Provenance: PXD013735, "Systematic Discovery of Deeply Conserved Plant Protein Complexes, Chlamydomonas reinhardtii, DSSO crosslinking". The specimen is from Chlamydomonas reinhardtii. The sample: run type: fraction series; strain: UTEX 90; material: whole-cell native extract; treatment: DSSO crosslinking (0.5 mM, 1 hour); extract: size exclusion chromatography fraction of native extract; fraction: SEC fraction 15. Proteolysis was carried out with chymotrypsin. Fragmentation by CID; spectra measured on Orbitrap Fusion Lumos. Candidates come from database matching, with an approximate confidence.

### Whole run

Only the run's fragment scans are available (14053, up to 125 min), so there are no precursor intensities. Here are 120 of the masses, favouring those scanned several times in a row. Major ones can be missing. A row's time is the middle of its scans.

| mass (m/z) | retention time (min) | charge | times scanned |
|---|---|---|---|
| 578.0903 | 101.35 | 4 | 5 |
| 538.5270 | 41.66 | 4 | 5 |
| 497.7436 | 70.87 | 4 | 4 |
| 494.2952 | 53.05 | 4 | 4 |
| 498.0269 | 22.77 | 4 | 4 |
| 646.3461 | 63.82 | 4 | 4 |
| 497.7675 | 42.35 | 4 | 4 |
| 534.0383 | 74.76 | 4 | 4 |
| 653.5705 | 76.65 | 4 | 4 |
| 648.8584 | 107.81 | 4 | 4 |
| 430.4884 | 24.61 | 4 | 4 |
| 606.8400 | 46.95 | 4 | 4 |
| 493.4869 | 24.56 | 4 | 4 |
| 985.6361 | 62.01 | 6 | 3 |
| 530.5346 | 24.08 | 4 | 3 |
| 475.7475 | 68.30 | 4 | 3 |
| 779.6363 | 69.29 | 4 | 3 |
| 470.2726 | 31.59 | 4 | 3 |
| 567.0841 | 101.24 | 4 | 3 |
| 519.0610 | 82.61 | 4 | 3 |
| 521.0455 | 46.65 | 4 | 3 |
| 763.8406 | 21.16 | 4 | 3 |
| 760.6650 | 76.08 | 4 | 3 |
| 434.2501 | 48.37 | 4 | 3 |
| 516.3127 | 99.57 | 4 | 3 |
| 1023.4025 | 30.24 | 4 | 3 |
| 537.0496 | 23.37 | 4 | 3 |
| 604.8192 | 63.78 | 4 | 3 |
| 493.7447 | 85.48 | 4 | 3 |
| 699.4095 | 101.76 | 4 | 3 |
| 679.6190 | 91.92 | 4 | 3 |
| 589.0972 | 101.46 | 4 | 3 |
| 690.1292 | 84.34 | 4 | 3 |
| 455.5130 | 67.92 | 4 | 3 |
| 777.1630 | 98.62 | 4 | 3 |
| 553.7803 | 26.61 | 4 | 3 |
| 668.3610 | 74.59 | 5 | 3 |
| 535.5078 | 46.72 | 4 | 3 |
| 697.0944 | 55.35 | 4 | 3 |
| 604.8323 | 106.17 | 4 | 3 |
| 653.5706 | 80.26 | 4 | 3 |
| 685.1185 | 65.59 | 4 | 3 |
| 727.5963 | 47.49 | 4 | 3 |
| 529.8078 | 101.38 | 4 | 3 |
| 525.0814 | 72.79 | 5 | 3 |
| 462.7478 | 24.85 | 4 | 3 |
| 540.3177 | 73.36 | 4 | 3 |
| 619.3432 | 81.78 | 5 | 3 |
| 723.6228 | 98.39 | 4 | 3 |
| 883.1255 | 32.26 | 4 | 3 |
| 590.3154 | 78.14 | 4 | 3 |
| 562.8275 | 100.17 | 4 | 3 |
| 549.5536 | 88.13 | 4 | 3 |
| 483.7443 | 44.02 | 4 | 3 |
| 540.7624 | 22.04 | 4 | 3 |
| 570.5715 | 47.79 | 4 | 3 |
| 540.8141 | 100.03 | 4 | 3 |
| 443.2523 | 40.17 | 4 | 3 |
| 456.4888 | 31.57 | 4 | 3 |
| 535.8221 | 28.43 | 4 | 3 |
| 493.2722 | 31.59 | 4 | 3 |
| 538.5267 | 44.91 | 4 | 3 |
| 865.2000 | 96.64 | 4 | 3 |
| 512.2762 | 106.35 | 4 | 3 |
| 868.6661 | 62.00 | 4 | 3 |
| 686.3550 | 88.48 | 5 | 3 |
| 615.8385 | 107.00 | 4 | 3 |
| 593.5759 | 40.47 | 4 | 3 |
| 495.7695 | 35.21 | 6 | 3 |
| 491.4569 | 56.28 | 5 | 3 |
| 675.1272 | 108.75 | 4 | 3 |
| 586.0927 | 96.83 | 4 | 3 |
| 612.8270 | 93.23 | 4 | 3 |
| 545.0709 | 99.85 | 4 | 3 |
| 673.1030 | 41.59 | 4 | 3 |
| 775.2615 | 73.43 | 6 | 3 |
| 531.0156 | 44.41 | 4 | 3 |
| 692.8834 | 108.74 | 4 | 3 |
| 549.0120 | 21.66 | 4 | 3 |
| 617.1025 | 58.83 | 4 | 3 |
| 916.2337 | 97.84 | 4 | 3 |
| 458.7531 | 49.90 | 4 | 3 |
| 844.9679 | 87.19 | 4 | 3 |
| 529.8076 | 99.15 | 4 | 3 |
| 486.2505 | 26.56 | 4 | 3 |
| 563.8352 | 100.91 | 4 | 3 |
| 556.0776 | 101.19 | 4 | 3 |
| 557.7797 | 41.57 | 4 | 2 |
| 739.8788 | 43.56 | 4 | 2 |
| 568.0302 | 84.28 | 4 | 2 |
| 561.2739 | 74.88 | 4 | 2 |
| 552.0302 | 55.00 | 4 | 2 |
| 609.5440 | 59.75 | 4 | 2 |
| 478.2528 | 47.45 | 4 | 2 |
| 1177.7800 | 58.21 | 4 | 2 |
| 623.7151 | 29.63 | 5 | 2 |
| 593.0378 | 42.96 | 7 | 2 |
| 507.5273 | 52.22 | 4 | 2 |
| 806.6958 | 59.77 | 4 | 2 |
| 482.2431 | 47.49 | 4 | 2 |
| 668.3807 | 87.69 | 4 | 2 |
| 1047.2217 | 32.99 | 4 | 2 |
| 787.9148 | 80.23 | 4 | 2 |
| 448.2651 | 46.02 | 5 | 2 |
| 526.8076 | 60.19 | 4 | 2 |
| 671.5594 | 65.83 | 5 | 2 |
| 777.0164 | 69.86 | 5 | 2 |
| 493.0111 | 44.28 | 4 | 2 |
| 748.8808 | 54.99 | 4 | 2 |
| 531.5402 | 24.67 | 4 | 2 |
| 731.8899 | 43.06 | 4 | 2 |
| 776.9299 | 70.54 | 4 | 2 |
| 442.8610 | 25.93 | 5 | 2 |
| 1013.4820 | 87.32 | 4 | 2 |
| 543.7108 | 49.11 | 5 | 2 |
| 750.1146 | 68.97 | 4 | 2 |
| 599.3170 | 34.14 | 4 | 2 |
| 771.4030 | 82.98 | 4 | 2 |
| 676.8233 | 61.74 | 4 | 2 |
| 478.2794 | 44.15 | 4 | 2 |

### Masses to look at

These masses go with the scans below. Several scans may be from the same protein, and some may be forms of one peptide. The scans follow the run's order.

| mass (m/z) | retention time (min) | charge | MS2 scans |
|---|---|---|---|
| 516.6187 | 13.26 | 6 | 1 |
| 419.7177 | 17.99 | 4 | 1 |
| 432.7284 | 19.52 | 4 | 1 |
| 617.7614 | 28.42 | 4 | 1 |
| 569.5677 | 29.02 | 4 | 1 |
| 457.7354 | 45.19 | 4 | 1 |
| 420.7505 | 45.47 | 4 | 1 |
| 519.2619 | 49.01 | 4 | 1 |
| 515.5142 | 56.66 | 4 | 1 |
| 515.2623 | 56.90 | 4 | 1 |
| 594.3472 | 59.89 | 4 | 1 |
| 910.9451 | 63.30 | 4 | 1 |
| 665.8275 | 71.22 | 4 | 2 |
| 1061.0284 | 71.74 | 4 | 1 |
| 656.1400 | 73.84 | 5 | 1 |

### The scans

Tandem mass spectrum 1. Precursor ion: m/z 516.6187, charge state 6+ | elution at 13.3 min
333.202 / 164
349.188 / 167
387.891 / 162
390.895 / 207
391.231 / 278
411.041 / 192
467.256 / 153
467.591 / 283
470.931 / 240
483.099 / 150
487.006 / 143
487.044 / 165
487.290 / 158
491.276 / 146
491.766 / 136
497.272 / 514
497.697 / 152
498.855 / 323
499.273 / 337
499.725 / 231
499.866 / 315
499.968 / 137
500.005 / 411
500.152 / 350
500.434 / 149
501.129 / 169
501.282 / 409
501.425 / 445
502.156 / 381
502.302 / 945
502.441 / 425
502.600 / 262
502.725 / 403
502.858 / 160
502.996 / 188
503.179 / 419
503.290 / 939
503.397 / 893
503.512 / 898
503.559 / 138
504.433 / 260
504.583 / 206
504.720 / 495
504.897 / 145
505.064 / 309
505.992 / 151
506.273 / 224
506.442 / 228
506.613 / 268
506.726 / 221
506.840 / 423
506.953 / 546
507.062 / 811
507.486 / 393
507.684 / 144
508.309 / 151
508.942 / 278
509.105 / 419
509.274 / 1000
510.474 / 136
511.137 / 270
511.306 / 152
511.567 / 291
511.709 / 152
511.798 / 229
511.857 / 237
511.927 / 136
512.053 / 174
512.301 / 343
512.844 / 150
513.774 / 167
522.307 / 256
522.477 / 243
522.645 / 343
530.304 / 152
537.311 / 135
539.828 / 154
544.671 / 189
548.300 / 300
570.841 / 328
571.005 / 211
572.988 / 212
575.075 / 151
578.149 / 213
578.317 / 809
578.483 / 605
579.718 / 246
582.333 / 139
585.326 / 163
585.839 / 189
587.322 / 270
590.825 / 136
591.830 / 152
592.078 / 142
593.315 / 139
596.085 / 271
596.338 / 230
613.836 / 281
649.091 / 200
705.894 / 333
Suggested sequence: no confident match

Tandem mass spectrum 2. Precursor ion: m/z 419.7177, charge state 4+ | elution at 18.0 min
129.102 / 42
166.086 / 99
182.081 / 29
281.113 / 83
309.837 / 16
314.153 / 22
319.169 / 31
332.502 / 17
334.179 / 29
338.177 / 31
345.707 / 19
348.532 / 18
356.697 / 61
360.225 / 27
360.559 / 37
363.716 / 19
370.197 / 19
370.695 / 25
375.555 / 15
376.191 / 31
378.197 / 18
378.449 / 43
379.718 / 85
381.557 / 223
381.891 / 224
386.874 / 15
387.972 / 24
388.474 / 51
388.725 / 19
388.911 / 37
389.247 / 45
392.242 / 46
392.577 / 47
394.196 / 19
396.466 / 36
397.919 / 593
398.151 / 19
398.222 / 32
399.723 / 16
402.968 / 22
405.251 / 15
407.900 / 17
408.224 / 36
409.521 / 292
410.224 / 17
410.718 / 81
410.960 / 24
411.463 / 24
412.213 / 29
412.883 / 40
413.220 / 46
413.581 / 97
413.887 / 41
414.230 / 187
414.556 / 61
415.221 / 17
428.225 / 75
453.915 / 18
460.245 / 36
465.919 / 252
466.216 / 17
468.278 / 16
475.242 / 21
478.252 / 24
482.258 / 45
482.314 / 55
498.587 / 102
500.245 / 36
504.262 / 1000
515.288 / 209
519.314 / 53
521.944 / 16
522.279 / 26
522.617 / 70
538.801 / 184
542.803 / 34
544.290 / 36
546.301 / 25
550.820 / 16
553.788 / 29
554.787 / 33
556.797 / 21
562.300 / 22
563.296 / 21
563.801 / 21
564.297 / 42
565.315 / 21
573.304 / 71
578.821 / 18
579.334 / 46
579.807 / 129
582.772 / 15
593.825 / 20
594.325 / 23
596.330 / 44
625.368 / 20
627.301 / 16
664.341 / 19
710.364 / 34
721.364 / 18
Suggested sequence: TPRQKESQGNRIDF (high)
Source protein: M23ase beta-sheet core domain-containing protein (CHLRE_01g025750v5, A0A2K3E6D8)
Annotated peaks:
166.086 y(1)
281.113 y(2)
319.169 b(8)+++
338.177 b(9)+++
376.191 b(10)+++
394.196 y(3)
428.225 b(11)+++
465.919 b(12)+++
478.252 b(8)++
504.262 b(13)+++
664.341 y(5)
721.364 y(6)

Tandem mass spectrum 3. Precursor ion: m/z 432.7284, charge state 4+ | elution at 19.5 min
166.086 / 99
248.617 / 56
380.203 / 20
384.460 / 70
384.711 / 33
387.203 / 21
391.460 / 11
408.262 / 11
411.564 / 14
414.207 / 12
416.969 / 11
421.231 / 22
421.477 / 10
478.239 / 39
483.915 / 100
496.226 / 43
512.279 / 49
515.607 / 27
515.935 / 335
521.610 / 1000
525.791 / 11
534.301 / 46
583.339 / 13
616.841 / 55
Suggested sequence: SHRDPSARKSGVGNIF (low)
Source protein: Polyadenylate-binding protein (CHLRE_01g039300v5, A0A2K3E7A5), if the peptide is right
Annotated peaks:
166.086 y(1)
248.617 b(4)++
411.564 y(12)+++
483.915 b(14)+++
496.226 b(4)
521.610 b(15)+++
616.841 y(12)++

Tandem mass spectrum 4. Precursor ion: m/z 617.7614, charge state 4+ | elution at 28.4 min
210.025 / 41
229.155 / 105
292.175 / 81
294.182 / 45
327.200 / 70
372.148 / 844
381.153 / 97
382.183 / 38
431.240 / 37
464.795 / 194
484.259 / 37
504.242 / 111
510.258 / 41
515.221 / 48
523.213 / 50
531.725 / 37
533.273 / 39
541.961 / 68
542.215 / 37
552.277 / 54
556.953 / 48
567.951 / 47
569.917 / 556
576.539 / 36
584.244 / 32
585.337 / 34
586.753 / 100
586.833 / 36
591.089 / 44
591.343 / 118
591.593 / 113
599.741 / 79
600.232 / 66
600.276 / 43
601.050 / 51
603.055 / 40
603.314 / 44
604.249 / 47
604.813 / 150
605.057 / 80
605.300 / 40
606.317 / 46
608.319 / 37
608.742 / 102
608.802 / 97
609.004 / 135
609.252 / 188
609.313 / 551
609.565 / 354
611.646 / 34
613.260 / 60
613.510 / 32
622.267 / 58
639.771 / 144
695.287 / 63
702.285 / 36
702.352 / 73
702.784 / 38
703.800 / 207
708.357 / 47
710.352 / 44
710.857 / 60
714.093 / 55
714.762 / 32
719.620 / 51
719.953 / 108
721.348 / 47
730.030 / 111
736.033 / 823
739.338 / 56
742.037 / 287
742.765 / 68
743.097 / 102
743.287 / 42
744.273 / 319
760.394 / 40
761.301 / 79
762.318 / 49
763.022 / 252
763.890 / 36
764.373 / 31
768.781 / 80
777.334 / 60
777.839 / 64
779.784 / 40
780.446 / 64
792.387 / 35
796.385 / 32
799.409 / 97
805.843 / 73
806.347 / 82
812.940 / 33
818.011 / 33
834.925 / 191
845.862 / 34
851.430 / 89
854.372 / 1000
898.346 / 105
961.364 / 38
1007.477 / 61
Suggested sequence: QGGRC(+57.02)SDPGFQAC(+57.02)C(+57.02)QNDVHKF (fairly high)
Source protein: Pherophorin domain-containing protein (CHLRE_24g755997v5, A0A2K3CN56)
Annotated peaks:
294.182 y(2)
372.148 b(7)-H2O++
381.153 b(7)++
382.183 b(4)-NH3
431.240 y(3)
523.213 b(10)-NH3++
531.725 b(10)++
542.215 b(5)-NH3
569.917 y(14)+++
586.753 b(11)-H2O++
604.249 y(9)++
613.260 parent-H2O++++
613.510 parent-NH3++++
622.267 b(12)-H2O++
639.771 y(10)++
695.287 y(11)-NH3++
702.285 b(13)-H2O++
702.784 b(13)-H2O++ iso1
703.800 y(11)++
743.287 b(7)-H2O
744.273 b(7)-NH3
761.301 b(7)
777.334 y(12)++
777.839 y(12)++ iso1
805.843 y(13)++
806.347 y(13)++ iso1
845.862 y(14)-NH3++
854.372 y(14)++
898.346 b(9)-NH3

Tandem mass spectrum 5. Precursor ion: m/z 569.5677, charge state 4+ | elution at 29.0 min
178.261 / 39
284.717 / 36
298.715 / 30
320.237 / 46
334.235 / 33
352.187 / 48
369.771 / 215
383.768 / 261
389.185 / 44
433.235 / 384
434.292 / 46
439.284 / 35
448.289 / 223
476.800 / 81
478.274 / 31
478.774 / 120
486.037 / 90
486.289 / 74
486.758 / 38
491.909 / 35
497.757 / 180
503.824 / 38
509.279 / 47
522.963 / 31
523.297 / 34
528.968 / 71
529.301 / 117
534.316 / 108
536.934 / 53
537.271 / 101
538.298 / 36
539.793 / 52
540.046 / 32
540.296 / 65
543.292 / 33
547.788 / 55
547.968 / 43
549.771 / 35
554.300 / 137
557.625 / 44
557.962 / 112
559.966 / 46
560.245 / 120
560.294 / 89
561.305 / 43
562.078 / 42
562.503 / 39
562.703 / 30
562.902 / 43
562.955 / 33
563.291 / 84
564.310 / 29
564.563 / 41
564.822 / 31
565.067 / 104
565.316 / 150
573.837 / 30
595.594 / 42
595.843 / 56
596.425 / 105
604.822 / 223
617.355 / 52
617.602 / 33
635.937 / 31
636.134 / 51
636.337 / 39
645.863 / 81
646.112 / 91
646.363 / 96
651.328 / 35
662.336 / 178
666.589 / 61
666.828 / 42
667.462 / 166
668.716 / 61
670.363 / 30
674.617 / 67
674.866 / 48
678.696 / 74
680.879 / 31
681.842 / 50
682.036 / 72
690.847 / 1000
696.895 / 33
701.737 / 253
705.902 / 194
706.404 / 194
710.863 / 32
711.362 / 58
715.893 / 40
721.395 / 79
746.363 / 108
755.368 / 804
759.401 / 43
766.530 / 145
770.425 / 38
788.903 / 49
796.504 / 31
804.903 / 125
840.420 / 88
Suggested sequence: IKRVVAVEGDTIEVRNGRTY (high)
Source protein: signal peptidase I (CHLRE_07g344350v5, A0A2K3DKT7)
Annotated peaks:
298.715 b(5)++
334.235 b(6)++
383.768 b(7)++
433.235 y(7)++
439.284 b(8)-H2O++
448.289 b(8)++
476.800 b(9)++
497.757 y(8)++
534.316 b(10)++
536.934 y(14)+++
537.271 y(14)+++ iso1
554.300 y(9)++
565.067 parent-H2O++++
565.316 parent-NH3++++
596.425 b(5)
604.822 y(10)++
662.336 y(11)++
667.462 b(6)
678.696 y(18)+++
681.842 y(12)-H2O++
690.847 y(12)++
696.895 b(13)-H2O++
705.902 b(13)++
706.404 b(13)++ iso1
721.395 y(19)+++
746.363 y(13)-H2O++
755.368 y(13)++
766.530 b(7)
804.903 y(14)++
840.420 y(15)++

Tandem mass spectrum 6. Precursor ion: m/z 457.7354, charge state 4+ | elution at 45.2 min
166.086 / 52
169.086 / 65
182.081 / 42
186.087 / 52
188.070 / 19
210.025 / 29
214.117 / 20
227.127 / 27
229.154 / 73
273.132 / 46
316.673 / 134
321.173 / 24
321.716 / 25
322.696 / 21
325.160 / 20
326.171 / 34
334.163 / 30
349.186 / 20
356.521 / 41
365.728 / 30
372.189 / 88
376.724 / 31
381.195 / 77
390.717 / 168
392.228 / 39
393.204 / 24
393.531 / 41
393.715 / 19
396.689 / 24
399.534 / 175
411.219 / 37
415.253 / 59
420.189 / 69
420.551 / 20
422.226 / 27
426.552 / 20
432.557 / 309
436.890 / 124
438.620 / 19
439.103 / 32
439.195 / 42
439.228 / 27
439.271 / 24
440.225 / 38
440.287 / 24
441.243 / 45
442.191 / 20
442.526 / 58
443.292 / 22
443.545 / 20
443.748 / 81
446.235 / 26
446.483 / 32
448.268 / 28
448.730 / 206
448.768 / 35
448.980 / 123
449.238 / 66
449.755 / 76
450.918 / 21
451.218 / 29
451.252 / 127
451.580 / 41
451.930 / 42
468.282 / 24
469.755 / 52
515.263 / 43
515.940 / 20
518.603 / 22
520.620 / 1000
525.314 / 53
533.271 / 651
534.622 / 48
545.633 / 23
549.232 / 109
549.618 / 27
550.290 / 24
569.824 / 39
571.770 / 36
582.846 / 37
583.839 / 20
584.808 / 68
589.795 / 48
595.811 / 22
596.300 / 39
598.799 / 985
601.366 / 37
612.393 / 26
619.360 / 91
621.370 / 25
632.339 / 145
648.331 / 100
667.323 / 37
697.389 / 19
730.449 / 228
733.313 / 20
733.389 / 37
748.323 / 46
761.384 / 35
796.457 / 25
Suggested sequence: RADKPIAEGEEVLHTY (high)
Source protein: SET domain-containing protein (CHLRE_09g393728v5, A0A2K3DEE8)
Annotated peaks:
182.081 y(1)
316.673 y(5)++
325.160 b(3)-H2O
356.521 b(10)+++
372.189 y(6)-H2O++
376.724 b(7)++
381.195 y(6)++
399.534 b(11)+++
420.189 y(3)
432.557 b(12)+++
441.243 b(8)++
469.755 b(9)++
515.263 y(4)-H2O
515.940 b(14)+++
533.271 y(4)
549.618 b(15)+++
589.795 b(11)-H2O++
598.799 b(11)++
632.339 y(5)
648.331 b(12)++
761.384 y(6)

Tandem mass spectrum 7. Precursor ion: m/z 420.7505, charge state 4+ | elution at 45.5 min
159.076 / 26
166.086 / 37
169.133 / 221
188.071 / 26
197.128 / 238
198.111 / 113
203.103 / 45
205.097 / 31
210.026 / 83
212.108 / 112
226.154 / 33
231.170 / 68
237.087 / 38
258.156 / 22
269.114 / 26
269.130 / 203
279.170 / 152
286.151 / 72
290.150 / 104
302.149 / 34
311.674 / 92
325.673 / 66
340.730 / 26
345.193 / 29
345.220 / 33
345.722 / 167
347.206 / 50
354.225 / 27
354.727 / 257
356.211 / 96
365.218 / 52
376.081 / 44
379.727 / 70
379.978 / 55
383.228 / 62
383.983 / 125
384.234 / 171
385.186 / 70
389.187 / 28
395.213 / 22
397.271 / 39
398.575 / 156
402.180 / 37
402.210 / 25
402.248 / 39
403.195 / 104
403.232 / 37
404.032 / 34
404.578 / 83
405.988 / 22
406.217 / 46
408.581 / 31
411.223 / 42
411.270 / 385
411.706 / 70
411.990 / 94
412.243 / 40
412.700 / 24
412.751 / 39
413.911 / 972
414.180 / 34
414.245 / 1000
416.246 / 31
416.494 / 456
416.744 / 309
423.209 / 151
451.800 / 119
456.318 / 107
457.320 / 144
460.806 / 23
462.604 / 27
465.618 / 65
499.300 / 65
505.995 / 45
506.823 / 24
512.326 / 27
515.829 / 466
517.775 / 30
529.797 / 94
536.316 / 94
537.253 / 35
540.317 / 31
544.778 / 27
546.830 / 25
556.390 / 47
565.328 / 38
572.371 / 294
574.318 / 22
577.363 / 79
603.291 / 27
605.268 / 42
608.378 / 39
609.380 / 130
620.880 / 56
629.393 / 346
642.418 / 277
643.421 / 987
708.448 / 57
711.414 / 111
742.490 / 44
Suggested sequence: REHNLQVRIVRIF (high)
Source protein: UDP-glucuronate decarboxylase (CHLRE_03g169400v5, A8IEW6)
Annotated peaks:
166.086 y(1)
203.103 b(3)-H2O++
212.108 b(3)++
258.156 a(2)
269.130 b(4)++
279.170 y(2)
286.151 b(2)
325.673 b(5)++
345.193 b(8)+++
384.234 internal QVR
395.213 a(3)
416.246 parent-H2O++++
416.494 parent-NH3++++
416.744 parent-NH3++++ iso1
423.209 b(3)
451.800 y(7)++
465.618 y(11)+++
515.829 y(8)++
537.253 b(4)
572.371 y(9)++
620.880 y(10)-NH3++
629.393 y(10)++

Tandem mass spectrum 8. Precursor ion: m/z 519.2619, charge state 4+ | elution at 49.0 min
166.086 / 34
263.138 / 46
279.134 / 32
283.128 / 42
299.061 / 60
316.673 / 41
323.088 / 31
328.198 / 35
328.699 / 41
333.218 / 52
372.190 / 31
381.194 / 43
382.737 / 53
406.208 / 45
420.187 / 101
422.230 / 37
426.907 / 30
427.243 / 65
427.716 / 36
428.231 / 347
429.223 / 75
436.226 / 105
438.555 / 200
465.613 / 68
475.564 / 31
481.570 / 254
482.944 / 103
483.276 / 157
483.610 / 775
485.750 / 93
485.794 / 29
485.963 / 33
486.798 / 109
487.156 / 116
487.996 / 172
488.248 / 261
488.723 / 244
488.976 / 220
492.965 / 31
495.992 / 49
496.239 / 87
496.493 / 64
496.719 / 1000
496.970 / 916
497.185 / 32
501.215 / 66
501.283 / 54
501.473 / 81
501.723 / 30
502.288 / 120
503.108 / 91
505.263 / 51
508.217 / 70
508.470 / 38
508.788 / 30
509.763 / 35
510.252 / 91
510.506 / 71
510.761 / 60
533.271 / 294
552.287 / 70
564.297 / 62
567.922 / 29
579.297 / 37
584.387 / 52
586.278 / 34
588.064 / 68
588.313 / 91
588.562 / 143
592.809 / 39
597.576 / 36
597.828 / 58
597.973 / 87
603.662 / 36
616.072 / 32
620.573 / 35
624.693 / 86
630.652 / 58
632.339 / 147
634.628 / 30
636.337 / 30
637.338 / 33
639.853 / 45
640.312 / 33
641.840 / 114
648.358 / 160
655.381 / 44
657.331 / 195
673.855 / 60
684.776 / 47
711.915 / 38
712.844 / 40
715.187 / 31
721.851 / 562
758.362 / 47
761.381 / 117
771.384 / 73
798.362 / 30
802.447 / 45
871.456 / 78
Compared with scan 6, this peptide measures about 246.11 Da heavier. Recurring here: that scan's y(3), y(4), y(5), y(5)++, y(6) and y(6)++. Shifted by that mass, divided by the ion's charge: that scan's b(8)++ to 564.297 (b(10)++ here), b(9)++ to 592.809 (b(11)++ here), b(10)+++ to 438.555 (b(12)+++ here), b(11)++ to 721.851 (b(13)++ here), b(11)+++ to 481.570 (b(13)+++ here).
Suggested sequence: VM(+15.99)RADKPIAEGEEVLHTY (fairly high)
Source protein: SET domain-containing protein (CHLRE_09g393728v5, A0A2K3DEE8)
Annotated peaks:
283.128 y(2)
316.673 y(5)++
372.190 y(6)-H2O++
381.194 y(6)++
420.187 y(3)
438.555 b(12)+++
481.570 b(13)+++
533.271 y(4)
552.287 b(15)+++
564.297 b(10)++
592.809 b(11)++
597.973 b(16)+++
632.339 y(5)
657.331 b(12)++
712.844 b(13)-H2O++
721.851 b(13)++
761.381 y(6)
771.384 b(14)++

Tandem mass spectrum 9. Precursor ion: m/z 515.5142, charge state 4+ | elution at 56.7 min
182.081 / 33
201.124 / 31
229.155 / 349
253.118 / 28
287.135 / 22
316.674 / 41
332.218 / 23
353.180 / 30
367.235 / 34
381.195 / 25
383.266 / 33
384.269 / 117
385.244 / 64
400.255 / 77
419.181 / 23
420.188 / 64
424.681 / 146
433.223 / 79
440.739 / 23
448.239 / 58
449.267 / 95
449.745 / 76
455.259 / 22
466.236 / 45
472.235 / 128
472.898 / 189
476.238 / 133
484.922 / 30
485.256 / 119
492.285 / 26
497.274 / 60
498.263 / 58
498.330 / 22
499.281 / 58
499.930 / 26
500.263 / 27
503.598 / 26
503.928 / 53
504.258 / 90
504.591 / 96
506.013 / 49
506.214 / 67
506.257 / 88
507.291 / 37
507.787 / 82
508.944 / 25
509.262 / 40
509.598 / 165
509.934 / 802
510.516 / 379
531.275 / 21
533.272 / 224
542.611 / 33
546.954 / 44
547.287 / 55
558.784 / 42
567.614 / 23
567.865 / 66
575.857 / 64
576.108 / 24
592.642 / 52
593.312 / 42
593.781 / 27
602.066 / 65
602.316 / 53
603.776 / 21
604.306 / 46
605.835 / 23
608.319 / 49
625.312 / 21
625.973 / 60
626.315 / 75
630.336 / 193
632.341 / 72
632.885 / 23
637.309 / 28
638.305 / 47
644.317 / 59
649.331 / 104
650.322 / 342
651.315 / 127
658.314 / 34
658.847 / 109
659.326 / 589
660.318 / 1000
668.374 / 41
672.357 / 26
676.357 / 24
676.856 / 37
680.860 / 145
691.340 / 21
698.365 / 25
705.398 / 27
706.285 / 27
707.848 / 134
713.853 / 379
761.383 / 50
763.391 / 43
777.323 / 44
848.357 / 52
Suggested sequence: VMRADKPIAEGEEVLHTY isolated at M+1 (fairly high)
Source protein: SET domain-containing protein (CHLRE_09g393728v5, A0A2K3DEE8)
Annotated peaks:
182.081 y(1)
316.674 y(5)++
381.195 y(6)++
420.188 y(3)
433.223 b(12)+++
476.238 b(13)+++
509.262 b(14)+++
509.598 b(14)+++ iso1
533.272 y(4)
546.954 b(15)+++
547.287 b(15)+++ iso1
592.642 b(16)+++
632.341 y(5)
649.331 b(12)++
713.853 b(13)++
761.383 y(6)
763.391 b(14)++

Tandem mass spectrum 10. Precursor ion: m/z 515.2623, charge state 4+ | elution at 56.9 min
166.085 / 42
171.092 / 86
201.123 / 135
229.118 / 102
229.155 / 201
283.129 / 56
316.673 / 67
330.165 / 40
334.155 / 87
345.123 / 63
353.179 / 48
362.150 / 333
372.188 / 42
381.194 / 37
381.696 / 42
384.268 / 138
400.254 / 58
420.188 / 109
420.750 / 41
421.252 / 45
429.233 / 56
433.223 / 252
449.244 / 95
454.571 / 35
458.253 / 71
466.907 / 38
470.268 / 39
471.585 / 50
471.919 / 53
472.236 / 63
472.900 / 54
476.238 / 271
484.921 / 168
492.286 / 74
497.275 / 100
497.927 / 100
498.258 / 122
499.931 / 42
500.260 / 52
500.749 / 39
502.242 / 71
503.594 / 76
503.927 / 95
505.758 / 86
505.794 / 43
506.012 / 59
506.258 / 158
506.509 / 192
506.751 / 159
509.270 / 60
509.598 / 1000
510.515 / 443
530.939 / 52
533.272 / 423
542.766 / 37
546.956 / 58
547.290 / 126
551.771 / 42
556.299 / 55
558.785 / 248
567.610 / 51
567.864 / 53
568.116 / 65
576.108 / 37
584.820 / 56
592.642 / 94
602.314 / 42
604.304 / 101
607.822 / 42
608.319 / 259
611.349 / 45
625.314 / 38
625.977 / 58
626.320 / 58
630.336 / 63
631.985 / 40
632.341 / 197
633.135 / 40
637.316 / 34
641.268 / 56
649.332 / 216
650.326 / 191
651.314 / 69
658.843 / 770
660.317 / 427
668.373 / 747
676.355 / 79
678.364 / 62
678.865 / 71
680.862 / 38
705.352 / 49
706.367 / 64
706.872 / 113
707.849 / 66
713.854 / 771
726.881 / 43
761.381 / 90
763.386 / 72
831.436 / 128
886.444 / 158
Relative to scan 8, this peptide measures about 16.00 Da lighter. Recurring here: that scan's y(2), y(3), y(4), y(5), y(5)++, y(6) and y(6)++. Moved by the same mass, divided by the ion's charge: scan 8's b(10)++ to 556.299, b(12)++ to 649.332, b(12)+++ to 433.223, b(13)++ to 713.854, b(13)+++ to 476.238.
Suggested sequence: VMRADKPIAEGEEVLHTY (high)
Source protein: SET domain-containing protein (CHLRE_09g393728v5, A0A2K3DEE8)
Annotated peaks:
283.129 y(2)
316.673 y(5)++
372.188 y(6)-H2O++
381.194 y(6)++
420.188 y(3)
433.223 b(12)+++
458.253 b(4)
476.238 b(13)+++
533.272 y(4)
546.956 b(15)+++
547.290 b(10)-H2O++
556.299 b(10)++
592.642 b(16)+++
626.320 b(17)+++
632.341 y(5)
649.332 b(12)++
713.854 b(13)++
761.381 y(6)
763.386 b(14)++

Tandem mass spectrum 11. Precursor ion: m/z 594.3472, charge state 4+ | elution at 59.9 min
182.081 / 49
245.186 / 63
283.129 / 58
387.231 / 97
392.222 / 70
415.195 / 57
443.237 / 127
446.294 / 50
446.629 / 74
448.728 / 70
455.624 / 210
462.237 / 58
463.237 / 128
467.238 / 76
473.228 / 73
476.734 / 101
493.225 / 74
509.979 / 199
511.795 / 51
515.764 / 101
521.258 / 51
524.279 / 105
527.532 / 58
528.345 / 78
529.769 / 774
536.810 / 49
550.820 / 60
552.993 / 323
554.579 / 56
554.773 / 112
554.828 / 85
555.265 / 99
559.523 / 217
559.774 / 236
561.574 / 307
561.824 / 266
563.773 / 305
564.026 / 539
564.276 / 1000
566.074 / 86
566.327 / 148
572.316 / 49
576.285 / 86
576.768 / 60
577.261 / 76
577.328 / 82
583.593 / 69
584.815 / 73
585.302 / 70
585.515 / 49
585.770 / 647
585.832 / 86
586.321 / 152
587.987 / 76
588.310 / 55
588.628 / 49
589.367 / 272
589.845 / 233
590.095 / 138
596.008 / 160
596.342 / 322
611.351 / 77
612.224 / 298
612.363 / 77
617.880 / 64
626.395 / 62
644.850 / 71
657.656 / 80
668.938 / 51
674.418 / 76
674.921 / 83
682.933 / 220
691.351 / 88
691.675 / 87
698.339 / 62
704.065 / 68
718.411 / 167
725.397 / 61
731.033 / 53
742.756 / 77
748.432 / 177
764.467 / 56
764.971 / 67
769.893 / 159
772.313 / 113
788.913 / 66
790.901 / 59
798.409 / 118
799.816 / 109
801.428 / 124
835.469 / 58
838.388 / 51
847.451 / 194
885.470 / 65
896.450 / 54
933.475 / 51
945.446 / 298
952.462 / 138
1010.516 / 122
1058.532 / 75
Suggested sequence: ARRGGVKRISGLIYEETRTVL (fairly high)
Source protein: Histone H4 (H4-I, P50566)
Annotated peaks:
455.624 b(13)+++
509.979 b(14)+++
552.993 b(15)+++
589.367 y(5)
589.845 parent-H2O++++
590.095 parent-NH3++++
596.008 b(16)+++
596.342 b(16)+++ iso1
617.880 b(12)-NH3++
626.395 b(12)++
674.418 b(13)-NH3++
674.921 b(13)-NH3++ iso1
682.933 b(13)++
718.411 y(6)
748.432 b(20)+++
764.467 b(14)++
764.971 b(14)++ iso1
847.451 y(7)
1010.516 y(8)

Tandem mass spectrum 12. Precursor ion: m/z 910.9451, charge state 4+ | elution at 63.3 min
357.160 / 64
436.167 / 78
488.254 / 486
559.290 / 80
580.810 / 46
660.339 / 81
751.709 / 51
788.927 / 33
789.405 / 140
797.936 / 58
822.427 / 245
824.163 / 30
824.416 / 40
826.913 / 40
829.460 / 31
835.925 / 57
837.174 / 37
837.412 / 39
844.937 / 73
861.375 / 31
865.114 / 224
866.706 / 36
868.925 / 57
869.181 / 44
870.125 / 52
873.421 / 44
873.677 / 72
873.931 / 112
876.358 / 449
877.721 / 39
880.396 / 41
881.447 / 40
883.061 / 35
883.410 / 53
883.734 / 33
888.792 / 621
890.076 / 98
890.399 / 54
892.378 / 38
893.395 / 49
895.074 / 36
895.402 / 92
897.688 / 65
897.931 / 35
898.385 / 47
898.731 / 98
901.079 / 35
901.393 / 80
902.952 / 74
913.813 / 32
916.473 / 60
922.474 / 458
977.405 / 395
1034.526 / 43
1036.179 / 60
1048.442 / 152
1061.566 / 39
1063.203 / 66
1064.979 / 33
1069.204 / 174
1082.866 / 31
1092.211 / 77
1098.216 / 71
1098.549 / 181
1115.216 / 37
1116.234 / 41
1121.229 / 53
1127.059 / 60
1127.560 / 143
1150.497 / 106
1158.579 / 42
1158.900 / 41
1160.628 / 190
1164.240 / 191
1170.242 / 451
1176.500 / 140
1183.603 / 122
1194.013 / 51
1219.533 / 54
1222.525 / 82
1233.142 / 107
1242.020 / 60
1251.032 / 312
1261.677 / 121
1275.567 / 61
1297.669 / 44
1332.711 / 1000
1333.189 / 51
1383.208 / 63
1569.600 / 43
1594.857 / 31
Suggested sequence: VVIGVDENDQNAAKNNKGSVEAIVQATPDEVSSEN (fairly high)
Source protein: Chlorophyll a-b binding protein CP29 (Lhcb4, Q93WD2)
Annotated peaks:
436.167 y(4)
751.709 b(22)+++
789.405 b(23)+++
822.427 b(24)+++
865.114 b(25)+++
876.358 y(8)
888.792 b(26)+++
922.474 b(27)+++
977.405 y(9)
1036.179 b(30)+++
1048.442 y(10)
1069.204 b(31)+++
1098.216 b(32)+++
1098.549 b(32)+++ iso1
1127.059 b(22)++
1127.560 b(22)++ iso1
1158.579 y(22)++
1170.242 b(34)+++
1176.500 y(11)
1183.603 b(23)++
1233.142 b(24)++
1275.567 y(12)
1383.208 b(27)++

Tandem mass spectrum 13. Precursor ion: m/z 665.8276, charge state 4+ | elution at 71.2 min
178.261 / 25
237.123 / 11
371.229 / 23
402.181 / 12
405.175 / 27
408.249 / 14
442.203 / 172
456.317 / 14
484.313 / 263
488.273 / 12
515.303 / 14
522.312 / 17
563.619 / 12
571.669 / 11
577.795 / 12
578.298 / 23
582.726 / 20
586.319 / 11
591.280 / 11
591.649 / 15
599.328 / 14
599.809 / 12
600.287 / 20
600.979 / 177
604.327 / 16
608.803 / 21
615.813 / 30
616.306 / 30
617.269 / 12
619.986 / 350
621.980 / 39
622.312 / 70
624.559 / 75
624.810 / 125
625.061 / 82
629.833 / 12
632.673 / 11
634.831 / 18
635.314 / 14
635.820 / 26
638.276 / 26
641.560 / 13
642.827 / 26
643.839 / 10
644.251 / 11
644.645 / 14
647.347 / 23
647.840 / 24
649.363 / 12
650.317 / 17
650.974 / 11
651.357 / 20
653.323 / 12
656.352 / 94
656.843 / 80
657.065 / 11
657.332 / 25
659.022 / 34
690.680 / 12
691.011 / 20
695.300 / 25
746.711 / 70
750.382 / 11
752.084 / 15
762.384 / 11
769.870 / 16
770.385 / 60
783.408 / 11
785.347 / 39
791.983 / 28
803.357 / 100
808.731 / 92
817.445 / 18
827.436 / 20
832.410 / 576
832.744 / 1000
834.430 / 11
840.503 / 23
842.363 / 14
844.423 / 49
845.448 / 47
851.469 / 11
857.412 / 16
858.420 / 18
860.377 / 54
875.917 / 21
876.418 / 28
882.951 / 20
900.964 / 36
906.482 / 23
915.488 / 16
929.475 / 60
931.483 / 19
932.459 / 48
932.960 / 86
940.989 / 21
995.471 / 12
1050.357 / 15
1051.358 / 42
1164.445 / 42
Suggested sequence: SKEEKKDLEGTALEELGPDPAADAF (fairly high)
Source protein: SET domain-containing protein (CHLRE_09g393728v5, A0A2K3DEE8)
Annotated peaks:
237.123 y(2)
405.175 y(4)-H2O
591.280 y(6)
600.979 b(16)+++
619.986 b(17)+++
690.680 b(19)+++
691.011 b(19)+++ iso1
746.711 b(21)+++
770.385 b(22)+++
785.347 y(8)-H2O
803.357 y(8)
808.731 b(23)+++
832.410 b(24)+++
832.744 b(24)+++ iso1
842.363 y(9)-H2O
844.423 b(15)++
858.420 y(24)+++
860.377 y(9)
900.964 b(16)++
929.475 b(17)++

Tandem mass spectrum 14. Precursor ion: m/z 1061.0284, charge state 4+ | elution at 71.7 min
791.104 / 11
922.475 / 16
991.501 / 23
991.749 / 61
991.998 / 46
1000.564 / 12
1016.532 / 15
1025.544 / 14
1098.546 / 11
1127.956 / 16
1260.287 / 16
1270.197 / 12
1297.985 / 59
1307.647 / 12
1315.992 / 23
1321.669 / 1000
Suggested sequence: VVIGVDENDQNAAKNNKGSVEAIVQATPDEVSSENRLAPY (low)
Source protein: Chlorophyll a-b binding protein CP29 (Lhcb4, Q93WD2), if the peptide is right
Annotated peaks:
922.475 b(27)+++
1260.287 b(36)+++
1297.985 b(37)+++
1307.647 b(13)-H2O
1321.669 b(38)+++

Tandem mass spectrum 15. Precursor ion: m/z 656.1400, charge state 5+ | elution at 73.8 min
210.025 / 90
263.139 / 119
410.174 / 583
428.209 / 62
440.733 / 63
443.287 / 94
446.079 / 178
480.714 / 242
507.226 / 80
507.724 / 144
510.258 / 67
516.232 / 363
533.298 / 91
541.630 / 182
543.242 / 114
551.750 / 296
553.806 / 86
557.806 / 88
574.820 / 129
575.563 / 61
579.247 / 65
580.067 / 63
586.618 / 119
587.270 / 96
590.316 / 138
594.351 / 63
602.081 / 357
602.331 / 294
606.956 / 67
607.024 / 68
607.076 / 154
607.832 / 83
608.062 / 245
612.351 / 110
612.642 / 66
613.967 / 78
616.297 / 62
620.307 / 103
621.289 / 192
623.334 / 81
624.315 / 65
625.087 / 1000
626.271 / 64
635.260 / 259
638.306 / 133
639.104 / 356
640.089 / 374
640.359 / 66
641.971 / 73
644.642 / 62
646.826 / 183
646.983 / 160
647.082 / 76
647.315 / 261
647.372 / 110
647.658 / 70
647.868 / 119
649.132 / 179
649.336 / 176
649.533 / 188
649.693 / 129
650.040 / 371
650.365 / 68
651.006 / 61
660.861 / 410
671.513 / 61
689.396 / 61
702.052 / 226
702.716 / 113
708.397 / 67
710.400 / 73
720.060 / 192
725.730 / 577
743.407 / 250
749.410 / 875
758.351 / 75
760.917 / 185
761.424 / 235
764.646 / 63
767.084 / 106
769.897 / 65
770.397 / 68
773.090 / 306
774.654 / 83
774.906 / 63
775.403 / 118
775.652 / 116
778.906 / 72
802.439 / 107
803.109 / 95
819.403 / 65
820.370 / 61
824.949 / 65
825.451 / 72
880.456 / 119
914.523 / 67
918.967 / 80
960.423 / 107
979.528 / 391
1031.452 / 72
Suggested sequence: GFVHFEDQAAADRAIQTVNQKEIEGKIVY (fairly high)
Source protein: Polyadenylate-binding protein (CHLRE_01g039300v5, A0A2K3E7A5)
Annotated peaks:
263.139 y(2)-H2O
480.714 b(8)++
507.226 b(9)-H2O++
507.724 b(9)-NH3++
516.232 b(9)++
543.242 b(10)-NH3++
551.750 b(10)++
587.270 b(11)++
660.861 y(11)++
702.052 y(18)+++
708.397 y(6)
710.400 y(12)++
725.730 y(19)+++
749.410 y(20)+++
758.351 b(14)++
760.917 y(13)++
761.424 y(13)++ iso1
773.090 y(21)+++
819.403 b(22)+++
824.949 y(14)++
825.451 y(14)++ iso1
960.423 b(8)
1031.452 b(9)

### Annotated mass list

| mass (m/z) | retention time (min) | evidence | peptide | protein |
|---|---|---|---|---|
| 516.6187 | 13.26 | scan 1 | unlabelled | - |
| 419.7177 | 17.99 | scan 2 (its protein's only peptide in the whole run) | TPRQKESQGNRIDF | M23ase beta-sheet core domain-containing protein (A0A2K3E6D8) (rests on one peptide) |
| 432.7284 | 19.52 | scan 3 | SHRDPSARKSGVGNIF (uncertain) | Polyadenylate-binding protein (A0A2K3E7A5), if the peptide is right |
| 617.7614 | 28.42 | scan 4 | QGGRC(+57.02)SDPGFQAC(+57.02)C(+57.02)QNDVHKF | Pherophorin domain-containing protein (A0A2K3CN56) |
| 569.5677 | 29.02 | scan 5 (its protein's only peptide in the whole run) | IKRVVAVEGDTIEVRNGRTY | signal peptidase I (A0A2K3DKT7) (rests on one peptide) |
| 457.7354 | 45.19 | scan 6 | RADKPIAEGEEVLHTY | SET domain-containing protein (A0A2K3DEE8) |
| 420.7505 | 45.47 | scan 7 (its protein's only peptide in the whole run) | REHNLQVRIVRIF | UDP-glucuronate decarboxylase (A8IEW6) (rests on one peptide) |
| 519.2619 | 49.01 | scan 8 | VM(+15.99)RADKPIAEGEEVLHTY | SET domain-containing protein (A0A2K3DEE8) |
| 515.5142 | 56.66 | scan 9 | VMRADKPIAEGEEVLHTY isolated at M+1 | SET domain-containing protein (A0A2K3DEE8) |
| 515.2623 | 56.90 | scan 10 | VMRADKPIAEGEEVLHTY | SET domain-containing protein (A0A2K3DEE8) |
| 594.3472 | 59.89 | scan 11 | ARRGGVKRISGLIYEETRTVL | H4-I |
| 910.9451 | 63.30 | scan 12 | VVIGVDENDQNAAKNNKGSVEAIVQATPDEVSSEN | Lhcb4 |
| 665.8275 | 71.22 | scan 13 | SKEEKKDLEGTALEELGPDPAADAF | SET domain-containing protein (A0A2K3DEE8) |
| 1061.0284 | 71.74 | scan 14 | VVIGVDENDQNAAKNNKGSVEAIVQATPDEVSSENRLAPY (uncertain) | Lhcb4, if the peptide is right |
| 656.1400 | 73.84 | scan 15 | GFVHFEDQAAADRAIQTVNQKEIEGKIVY | Polyadenylate-binding protein (A0A2K3E7A5) |

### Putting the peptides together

- Scans 6, 8, 9, 10 and 13: 3 peptides of SET domain-containing protein (CHLRE_09g393728v5, A0A2K3DEE8). These scans cover residues 124-148 and 272-289 of its 710 residues.